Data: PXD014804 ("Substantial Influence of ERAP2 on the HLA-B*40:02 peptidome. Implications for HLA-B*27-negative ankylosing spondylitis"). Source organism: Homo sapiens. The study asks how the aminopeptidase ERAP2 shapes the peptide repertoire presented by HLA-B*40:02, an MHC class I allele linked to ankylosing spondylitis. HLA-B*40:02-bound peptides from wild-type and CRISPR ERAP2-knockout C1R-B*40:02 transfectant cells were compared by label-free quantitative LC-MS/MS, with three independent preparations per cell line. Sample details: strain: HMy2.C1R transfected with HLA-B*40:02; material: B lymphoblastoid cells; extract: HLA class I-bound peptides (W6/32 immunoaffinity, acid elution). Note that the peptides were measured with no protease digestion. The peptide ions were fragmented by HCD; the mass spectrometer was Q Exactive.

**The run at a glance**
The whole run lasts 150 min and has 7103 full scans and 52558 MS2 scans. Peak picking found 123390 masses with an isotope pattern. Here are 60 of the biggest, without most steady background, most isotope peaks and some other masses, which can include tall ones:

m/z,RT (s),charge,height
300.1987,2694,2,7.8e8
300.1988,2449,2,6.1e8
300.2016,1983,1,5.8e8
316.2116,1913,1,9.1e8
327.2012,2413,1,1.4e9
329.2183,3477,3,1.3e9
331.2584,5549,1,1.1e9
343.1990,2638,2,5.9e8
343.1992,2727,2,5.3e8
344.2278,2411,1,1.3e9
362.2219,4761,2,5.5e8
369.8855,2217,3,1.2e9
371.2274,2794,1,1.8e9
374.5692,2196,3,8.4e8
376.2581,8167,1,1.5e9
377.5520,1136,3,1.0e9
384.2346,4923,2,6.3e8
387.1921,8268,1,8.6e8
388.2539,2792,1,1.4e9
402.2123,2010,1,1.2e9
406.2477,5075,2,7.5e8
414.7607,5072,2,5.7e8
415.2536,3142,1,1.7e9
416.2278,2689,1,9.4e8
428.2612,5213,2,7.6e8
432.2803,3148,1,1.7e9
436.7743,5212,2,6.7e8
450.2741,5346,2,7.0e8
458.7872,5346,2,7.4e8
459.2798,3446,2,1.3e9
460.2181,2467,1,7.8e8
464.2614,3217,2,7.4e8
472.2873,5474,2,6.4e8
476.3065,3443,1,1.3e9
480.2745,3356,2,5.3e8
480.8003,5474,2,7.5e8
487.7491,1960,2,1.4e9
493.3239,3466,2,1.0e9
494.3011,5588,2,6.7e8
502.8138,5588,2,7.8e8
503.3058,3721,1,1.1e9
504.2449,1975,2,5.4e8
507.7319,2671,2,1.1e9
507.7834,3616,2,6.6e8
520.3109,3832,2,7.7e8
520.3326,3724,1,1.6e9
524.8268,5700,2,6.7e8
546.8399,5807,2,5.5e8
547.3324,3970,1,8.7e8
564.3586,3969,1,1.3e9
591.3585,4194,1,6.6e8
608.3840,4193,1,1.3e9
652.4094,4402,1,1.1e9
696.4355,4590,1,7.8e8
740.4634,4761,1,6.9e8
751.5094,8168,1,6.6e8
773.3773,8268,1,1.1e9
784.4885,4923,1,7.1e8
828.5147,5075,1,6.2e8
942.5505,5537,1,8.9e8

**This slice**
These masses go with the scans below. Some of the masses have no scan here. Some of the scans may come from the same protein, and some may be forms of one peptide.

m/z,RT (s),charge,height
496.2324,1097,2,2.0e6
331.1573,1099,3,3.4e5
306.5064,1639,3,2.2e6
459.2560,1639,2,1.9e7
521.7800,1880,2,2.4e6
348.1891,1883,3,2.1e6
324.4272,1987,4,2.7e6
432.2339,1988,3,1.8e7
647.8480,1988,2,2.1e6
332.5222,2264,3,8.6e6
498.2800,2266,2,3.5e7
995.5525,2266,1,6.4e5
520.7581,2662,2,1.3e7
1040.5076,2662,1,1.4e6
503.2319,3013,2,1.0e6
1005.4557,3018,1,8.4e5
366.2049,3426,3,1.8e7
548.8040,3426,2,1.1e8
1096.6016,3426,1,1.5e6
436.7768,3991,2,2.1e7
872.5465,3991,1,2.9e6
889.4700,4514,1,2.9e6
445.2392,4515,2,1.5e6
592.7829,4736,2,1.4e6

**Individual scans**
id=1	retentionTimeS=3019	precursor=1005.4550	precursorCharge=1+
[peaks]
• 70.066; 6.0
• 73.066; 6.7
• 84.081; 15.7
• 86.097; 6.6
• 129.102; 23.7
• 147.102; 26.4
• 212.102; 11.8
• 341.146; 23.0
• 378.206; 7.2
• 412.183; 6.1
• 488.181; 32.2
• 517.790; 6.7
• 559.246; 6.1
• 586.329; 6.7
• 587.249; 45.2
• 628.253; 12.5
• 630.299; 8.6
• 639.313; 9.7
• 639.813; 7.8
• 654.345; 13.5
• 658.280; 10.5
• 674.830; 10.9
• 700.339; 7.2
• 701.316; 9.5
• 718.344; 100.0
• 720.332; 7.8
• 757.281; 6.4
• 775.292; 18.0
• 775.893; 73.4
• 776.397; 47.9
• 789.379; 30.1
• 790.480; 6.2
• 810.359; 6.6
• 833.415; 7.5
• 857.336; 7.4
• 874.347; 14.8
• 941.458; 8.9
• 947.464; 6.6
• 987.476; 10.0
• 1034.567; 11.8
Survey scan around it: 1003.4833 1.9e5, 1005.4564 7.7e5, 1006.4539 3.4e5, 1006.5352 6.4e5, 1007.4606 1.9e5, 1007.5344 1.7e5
Top hit: SEAPNEM[Oxidation]VI
Confidence: confident
Source protein: Metal-response element-binding transcription factor 2 (MTF2, Q9Y483)
Assignments:
y3 378.206
y6 718.344
y7 789.379
b6 628.253
b7 775.292
y6-CH4SO 654.345
y6-H2O 700.339
y6-NH3 701.316
b7-H2O 757.281
b8-CH4SO 810.359
b8-NH3 857.336
p-CH4SO 941.458
internal-PNE 341.146
internal-EAPN 412.183
internal-PNEM[Oxidation] 488.181
internal-PNEM[Oxidation]V 587.249
Imm-P 70.066
Imm-L/I 86.097

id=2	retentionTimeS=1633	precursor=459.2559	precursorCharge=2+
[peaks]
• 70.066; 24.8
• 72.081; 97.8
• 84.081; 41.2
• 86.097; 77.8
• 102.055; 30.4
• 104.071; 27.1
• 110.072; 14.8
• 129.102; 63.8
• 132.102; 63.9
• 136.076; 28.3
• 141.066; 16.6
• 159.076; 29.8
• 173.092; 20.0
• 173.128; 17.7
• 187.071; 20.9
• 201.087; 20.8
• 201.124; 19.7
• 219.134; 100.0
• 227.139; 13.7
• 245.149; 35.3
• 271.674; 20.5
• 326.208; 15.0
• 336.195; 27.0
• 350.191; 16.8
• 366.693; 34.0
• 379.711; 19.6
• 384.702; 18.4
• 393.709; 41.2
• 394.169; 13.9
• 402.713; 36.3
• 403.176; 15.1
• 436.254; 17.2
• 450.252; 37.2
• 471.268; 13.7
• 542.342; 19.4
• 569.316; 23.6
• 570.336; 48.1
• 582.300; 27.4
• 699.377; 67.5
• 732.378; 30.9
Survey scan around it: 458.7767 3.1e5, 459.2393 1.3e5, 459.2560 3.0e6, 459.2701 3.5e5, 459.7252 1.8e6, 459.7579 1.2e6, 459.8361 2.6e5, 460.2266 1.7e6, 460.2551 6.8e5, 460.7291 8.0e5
Top hit: RDKAVESL
Confidence: confident
Source protein: Serine/threonine-protein phosphatase 2A 65 kDa regulatory subunit A beta isoform (PPP2R1B, P30154) (or a close relative)
Assignments:
y1 132.102
y2 219.134
b4 471.268
b5 570.336
b6 699.377
b6(2+) 350.191
b7(2+) 393.709
y2-H2O 201.124
b7-H2O(2+) 384.702
a5 542.342
p-H2O(2+) 450.252
Imm-V 72.081
Imm-K-NH3 84.081
Imm-L/I 86.097
Imm-E 102.055

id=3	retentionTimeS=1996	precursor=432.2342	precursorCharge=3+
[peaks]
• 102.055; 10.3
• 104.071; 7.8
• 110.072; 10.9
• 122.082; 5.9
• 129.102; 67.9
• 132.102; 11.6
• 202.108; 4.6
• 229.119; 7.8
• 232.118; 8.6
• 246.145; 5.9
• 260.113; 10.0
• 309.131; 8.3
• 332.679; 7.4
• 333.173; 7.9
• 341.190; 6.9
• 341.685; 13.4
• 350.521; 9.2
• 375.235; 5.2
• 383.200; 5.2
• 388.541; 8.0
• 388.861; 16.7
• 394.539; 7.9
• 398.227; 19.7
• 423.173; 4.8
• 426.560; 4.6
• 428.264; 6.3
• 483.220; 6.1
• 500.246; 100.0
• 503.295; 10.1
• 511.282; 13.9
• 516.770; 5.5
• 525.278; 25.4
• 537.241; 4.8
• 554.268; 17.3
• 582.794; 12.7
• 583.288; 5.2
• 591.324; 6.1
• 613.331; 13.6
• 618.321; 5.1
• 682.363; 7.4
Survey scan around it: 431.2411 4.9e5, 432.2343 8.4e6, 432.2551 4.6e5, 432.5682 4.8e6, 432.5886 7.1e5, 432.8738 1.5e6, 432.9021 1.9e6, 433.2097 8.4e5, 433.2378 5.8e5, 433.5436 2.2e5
Top hit: REVDLKNGHNL
Confidence: confident
Source protein: Histone-lysine N-methyltransferase, H3 lysine-79 specific (DOT1L, Q8TEK3)
Assignments:
y1 132.102
y2 246.145
y3 383.200
y5 554.268
y6 682.363
y6(2+) 341.685
y7(2+) 398.227
b4 500.246
b5 613.331
b9(2+) 525.278
y2-NH3 229.119
y5-NH3 537.241
y6-NH3(2+) 333.173
b4-NH3 483.220
b9-NH3(2+) 516.770
p-NH3(3+) 426.560
internal-NGH 309.131
internal-NGHN 423.173
Imm-E 102.055
Imm-H 110.072

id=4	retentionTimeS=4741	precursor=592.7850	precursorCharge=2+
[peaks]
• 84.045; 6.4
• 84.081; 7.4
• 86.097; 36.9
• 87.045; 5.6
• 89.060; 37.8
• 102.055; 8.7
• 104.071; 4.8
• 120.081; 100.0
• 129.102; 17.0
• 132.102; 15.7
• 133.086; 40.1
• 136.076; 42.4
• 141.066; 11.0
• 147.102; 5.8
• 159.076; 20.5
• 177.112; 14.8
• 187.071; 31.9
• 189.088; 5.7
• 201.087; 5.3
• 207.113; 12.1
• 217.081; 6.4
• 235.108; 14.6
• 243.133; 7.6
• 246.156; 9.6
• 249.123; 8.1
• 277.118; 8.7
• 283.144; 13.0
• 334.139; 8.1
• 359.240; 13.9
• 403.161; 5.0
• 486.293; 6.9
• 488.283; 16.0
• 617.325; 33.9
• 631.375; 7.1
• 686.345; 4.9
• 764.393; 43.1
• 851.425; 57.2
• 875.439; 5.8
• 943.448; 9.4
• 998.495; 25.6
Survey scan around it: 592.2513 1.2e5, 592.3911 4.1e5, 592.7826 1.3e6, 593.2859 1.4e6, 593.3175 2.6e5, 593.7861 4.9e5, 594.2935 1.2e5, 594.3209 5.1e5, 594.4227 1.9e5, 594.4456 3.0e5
Top hit: GEFSFEEIRA
Confidence: confident
Source protein: Mitotic checkpoint serine/threonine-protein kinase BUB1 beta (BUB1B, O60566)
Assignments:
y2 246.156
y3 359.240
y4 488.283
y5 617.325
y6 764.393
y7 851.425
y8 998.495
b2 187.071
b3 334.139
b4-H2O 403.161
a2 159.076
internal-FS-CO 207.113
internal-FS 235.108
internal-EI 243.133
internal-EF-CO 249.123
internal-EF 277.118
Imm-E-H2O 84.045
Imm-L/I 86.097
Imm-E 102.055
Imm-F 120.081

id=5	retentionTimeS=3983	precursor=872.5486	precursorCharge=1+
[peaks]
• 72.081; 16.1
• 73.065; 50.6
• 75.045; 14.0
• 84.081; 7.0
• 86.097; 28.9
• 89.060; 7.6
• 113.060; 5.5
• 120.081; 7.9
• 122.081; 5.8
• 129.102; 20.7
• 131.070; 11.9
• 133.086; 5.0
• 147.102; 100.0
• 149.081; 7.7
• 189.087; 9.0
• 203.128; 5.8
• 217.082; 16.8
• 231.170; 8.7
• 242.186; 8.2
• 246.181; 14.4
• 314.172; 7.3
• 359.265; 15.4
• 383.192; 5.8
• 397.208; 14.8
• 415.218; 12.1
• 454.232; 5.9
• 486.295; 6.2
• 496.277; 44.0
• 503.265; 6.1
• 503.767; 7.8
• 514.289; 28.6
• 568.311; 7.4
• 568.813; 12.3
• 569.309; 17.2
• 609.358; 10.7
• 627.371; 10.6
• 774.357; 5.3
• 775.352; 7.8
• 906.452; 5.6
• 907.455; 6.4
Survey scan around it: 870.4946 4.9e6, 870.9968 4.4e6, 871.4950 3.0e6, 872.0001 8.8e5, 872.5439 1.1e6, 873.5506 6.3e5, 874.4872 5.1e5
Top hit: AELTVIKV
Confidence: confident
Source protein: Mitotic checkpoint serine/threonine-protein kinase BUB1 beta (BUB1B, O60566)
Assignments:
y2 246.181
y3 359.265
b3 314.172
b4 415.218
b5 514.289
b6 627.371
b4-H2O 397.208
b5-H2O 496.277
b6-H2O 609.358
a5 486.295
Imm-V 72.081
Imm-K-NH3 84.081
Imm-L/I 86.097

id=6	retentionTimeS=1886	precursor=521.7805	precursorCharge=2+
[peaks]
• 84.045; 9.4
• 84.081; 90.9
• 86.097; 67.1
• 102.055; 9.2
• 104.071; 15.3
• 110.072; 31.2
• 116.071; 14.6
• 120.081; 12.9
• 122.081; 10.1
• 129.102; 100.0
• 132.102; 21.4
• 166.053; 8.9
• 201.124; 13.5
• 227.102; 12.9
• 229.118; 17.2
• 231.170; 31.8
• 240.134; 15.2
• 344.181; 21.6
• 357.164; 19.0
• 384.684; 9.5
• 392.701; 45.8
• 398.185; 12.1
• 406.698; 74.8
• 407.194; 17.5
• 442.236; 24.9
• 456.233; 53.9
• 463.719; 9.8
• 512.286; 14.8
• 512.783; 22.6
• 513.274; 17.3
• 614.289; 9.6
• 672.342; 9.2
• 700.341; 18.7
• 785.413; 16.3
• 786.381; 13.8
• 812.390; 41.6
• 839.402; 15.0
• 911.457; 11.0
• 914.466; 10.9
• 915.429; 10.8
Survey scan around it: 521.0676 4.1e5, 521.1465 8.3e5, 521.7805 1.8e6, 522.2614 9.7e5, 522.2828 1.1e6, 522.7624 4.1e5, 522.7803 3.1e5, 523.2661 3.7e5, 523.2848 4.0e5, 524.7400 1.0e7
Top hit: KESSHSGVVL
Confidence: confident
Source protein: Eukaryotic translation initiation factor 4E transporter (EIF4ENIF1, Q9NRA8)
Assignments:
y1 132.102
y2 231.170
y8 785.413
y9 914.466
b7(2+) 357.164
b8 812.390
b8(2+) 406.698
b9 911.457
b9(2+) 456.233
b2-H2O 240.134
b8-NH3(2+) 398.185
Imm-E-H2O 84.045
Imm-K-NH3 84.081
Imm-L/I 86.097
Imm-E 102.055
Imm-H 110.072

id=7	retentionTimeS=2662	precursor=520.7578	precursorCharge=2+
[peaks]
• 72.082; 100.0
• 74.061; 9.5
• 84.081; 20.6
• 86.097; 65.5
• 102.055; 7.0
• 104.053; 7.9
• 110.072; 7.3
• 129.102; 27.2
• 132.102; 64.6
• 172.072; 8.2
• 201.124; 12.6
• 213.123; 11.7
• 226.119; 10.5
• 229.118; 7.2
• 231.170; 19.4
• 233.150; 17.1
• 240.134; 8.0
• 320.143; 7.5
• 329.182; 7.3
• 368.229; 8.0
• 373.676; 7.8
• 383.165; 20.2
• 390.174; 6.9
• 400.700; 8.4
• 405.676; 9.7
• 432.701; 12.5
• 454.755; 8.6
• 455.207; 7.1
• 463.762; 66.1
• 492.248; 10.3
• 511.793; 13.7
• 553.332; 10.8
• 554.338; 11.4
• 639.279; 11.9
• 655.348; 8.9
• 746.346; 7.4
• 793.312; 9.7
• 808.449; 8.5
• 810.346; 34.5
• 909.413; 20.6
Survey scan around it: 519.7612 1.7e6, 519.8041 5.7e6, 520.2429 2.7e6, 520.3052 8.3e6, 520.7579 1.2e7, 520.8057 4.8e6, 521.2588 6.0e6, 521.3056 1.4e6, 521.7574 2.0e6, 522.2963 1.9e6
Top hit: KEAYM[Oxidation]GNVL
Confidence: confident
Source protein: Acetyl-CoA acetyltransferase, mitochondrial (ACAT1, P24752)
Assignments:
y1 132.102
y2 231.170
b3 329.182
b4 492.248
b5 639.279
b5(2+) 320.143
b7 810.346
b7(2+) 405.676
b8 909.413
b8(2+) 455.207
b2-H2O 240.134
b7-CH4SO 746.346
b7-NH3 793.312
internal-GN 172.072
Imm-V 72.082
Imm-K-NH3 84.081
Imm-L/I 86.097
Imm-E 102.055
Imm-M 104.053

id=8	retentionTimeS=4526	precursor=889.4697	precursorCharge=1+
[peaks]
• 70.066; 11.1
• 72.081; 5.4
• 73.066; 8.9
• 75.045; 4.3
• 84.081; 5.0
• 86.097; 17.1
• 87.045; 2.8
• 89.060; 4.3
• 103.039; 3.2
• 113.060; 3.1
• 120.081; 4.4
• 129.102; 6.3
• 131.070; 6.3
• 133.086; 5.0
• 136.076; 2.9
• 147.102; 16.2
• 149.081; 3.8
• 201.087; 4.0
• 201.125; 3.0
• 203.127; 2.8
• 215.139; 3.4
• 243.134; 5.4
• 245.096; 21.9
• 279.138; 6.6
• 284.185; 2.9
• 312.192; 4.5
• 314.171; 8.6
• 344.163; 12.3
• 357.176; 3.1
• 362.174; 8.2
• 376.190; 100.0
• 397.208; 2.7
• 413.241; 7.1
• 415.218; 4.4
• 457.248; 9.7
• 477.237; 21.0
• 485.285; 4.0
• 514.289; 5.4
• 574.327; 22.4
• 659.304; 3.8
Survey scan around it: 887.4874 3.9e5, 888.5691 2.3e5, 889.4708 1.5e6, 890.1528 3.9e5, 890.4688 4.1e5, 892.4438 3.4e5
Top hit: AELVTPM[Oxidation]L
Confidence: confident
Source protein: Eukaryotic translation initiation factor 4 gamma 3 (EIF4G3, O43432)
Assignments:
y2 279.138
y3 376.190
y4 477.237
b2 201.087
b3 314.171
b4 413.241
b5 514.289
y2-CH4SO 215.139
y3-CH4SO 312.192
internal-VT 201.125
internal-EL 243.134
internal-PM[Oxidation] 245.096
Imm-P 70.066
Imm-V 72.081
Imm-L/I 86.097

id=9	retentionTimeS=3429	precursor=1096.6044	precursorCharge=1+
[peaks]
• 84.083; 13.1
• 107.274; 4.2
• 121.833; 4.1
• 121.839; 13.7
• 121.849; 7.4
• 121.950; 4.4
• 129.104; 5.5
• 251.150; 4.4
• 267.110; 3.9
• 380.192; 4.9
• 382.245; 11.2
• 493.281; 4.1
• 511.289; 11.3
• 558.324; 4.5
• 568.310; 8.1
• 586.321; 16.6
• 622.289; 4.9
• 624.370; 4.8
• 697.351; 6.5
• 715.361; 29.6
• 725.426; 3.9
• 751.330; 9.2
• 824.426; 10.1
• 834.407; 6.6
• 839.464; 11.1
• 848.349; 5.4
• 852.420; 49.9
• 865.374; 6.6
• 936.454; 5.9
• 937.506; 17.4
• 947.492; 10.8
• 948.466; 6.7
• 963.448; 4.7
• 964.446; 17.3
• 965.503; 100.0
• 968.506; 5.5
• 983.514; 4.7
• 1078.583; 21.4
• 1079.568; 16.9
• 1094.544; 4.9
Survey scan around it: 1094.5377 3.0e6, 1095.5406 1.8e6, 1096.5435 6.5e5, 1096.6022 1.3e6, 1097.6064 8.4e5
Top hit: KENTIEHLL
Confidence: confident
Source protein: Serine/threonine-protein phosphatase 2A 65 kDa regulatory subunit A beta isoform (PPP2R1B, P30154)
Assignments:
y3 382.245
y4 511.289
y5 624.370
y6 725.426
y7 839.464
y8 968.506
b5 586.321
b6 715.361
b7 852.420
b8 965.503
y4-H2O 493.281
b5-H2O 568.310
b6-H2O 697.351
b7-H2O 834.407
b8-H2O 947.492
b8-NH3 948.466
a5 558.324
a7 824.426
a8 937.506
p-H2O 1078.583
p-NH3 1079.568
internal-HL 251.150
internal-EH 267.110
internal-IEH 380.192

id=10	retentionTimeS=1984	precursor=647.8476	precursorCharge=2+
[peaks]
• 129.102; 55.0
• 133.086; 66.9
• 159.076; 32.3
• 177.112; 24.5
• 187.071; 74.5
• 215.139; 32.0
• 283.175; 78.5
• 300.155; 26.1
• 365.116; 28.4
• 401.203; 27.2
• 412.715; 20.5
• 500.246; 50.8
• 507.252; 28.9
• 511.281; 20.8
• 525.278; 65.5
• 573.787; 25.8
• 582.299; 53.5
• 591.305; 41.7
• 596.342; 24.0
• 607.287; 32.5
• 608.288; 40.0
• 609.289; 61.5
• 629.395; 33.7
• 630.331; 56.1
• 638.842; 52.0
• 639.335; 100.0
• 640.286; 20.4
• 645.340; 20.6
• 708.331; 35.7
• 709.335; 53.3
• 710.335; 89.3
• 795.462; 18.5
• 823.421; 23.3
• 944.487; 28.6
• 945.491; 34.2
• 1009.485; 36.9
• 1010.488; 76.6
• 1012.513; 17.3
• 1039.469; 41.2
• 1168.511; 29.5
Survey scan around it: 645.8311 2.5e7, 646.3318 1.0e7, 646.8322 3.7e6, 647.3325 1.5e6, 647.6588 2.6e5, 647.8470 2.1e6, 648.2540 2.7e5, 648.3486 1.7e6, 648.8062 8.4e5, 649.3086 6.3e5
Top hit: REVDLKNGHNL
Confidence: fairly confident
Source protein: Histone-lysine N-methyltransferase, H3 lysine-79 specific (DOT1L, Q8TEK3)
Assignments:
y7 795.462
b4 500.246
b9(2+) 525.278
b10(2+) 582.299
b10-NH3(2+) 573.787
p-H2O(2+) 638.842
p-NH3(2+) 639.335

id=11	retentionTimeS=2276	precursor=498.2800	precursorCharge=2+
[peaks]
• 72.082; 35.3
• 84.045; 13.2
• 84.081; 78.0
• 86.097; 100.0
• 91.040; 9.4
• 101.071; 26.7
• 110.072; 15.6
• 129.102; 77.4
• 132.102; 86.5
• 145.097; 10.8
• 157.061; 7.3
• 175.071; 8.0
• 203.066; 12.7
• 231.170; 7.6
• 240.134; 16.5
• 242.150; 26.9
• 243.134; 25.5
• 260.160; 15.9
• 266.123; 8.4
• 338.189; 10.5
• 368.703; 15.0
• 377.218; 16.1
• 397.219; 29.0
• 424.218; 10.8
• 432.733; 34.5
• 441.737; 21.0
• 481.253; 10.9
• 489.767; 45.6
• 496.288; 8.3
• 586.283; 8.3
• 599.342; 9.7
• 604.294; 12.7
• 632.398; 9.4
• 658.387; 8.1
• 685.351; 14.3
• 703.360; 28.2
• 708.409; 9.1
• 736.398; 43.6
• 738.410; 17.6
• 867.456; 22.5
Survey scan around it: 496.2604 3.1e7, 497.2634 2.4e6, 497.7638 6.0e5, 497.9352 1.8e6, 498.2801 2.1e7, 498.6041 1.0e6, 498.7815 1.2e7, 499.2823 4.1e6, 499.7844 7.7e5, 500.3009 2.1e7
Top hit: KEEIVHQL
Confidence: confident
Source protein: Adenylate kinase isoenzyme 6 (AK6, Q9Y3D8)
Assignments:
y1 132.102
y2 260.160
y3 397.219
y4 496.288
y6 738.410
y7 867.456
b5 599.342
b6 736.398
b6(2+) 368.703
b7(2+) 432.733
y2-H2O 242.150
y2-NH3 243.134
b2-H2O 240.134
b7-NH3(2+) 424.218
p-NH3(2+) 489.767
internal-HQ 266.123
Imm-V 72.082
Imm-E-H2O 84.045
Imm-K-NH3 84.081
Imm-L/I 86.097
Imm-Q 101.071
Imm-H 110.072

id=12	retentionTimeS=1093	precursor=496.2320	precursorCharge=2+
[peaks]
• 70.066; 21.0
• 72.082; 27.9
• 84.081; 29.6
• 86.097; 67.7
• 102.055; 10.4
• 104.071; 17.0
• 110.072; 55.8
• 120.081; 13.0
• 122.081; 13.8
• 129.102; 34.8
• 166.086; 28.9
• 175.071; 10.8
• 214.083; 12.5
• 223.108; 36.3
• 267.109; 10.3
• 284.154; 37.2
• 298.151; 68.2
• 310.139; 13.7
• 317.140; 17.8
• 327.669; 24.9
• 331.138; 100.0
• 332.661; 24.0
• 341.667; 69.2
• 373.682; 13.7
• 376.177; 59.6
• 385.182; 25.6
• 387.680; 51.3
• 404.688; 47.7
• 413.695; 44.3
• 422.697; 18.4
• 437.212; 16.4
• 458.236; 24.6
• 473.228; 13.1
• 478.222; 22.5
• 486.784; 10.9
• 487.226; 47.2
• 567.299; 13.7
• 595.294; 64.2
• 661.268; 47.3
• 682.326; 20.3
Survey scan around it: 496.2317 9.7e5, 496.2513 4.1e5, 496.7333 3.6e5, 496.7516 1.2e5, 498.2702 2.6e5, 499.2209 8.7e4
Top hit: REATHSSGF
Confidence: confident
Source protein: Mitotic checkpoint serine/threonine-protein kinase BUB1 beta (BUB1B, O60566)
Assignments:
y1 166.086
y2 223.108
y3 310.139
b4 458.236
b5 595.294
b5(2+) 298.151
b6 682.326
b6(2+) 341.667
b7(2+) 385.182
b8(2+) 413.695
b6-H2O(2+) 332.661
b7-H2O(2+) 376.177
b8-H2O(2+) 404.688
a5 567.299
p-H2O(2+) 487.226
internal-SS 175.071
Imm-E 102.055
Imm-H 110.072
Imm-F 120.081

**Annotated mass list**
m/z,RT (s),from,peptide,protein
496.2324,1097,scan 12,REATHSSGF,BUB1B
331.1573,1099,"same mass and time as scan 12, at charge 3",REATHSSGF,BUB1B
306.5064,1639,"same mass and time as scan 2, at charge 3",RDKAVESL,PPP2R1B (or a close relative)
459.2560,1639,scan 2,RDKAVESL,PPP2R1B (or a close relative)
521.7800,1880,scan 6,KESSHSGVVL,EIF4ENIF1
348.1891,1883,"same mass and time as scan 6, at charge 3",KESSHSGVVL,EIF4ENIF1
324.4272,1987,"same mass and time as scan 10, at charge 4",REVDLKNGHNL,DOT1L
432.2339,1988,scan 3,REVDLKNGHNL,DOT1L
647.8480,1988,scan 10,REVDLKNGHNL,DOT1L
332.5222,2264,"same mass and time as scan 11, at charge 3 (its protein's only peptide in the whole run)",KEEIVHQL,AK6 (rests on one peptide)
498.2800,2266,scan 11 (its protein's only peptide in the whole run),KEEIVHQL,AK6 (rests on one peptide)
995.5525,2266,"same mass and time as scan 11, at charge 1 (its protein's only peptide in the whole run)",KEEIVHQL,AK6 (rests on one peptide)
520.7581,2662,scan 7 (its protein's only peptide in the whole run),KEAYM[Oxidation]GNVL,ACAT1 (rests on one peptide)
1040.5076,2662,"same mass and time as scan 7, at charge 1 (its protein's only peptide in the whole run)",KEAYM[Oxidation]GNVL,ACAT1 (rests on one peptide)
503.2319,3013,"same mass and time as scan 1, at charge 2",SEAPNEM[Oxidation]VI,MTF2
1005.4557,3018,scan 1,SEAPNEM[Oxidation]VI,MTF2
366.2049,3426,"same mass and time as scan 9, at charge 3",KENTIEHLL,PPP2R1B
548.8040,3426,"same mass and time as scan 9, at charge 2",KENTIEHLL,PPP2R1B
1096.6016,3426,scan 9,KENTIEHLL,PPP2R1B
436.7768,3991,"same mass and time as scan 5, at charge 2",AELTVIKV,BUB1B
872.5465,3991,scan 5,AELTVIKV,BUB1B
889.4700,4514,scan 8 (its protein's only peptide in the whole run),AELVTPM[Oxidation]L,EIF4G3 (rests on one peptide)
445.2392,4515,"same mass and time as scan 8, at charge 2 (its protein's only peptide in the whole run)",AELVTPM[Oxidation]L,EIF4G3 (rests on one peptide)
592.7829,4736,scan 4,GEFSFEEIRA,BUB1B

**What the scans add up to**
- Scans 2 and 9: 2 peptides of Serine/threonine-protein phosphatase 2A 65 kDa regulatory subunit A beta isoform (PPP2R1B, P30154). These scans cover residues 117-124 and 370-378 of its 601 residues. 1 of the peptides could also come from a close relative.
- Scans 4, 5 and 12: 3 peptides of Mitotic checkpoint serine/threonine-protein kinase BUB1 beta (BUB1B, O60566). These scans cover residues 408-417, 677-685 and 789-796 of its 1050 residues.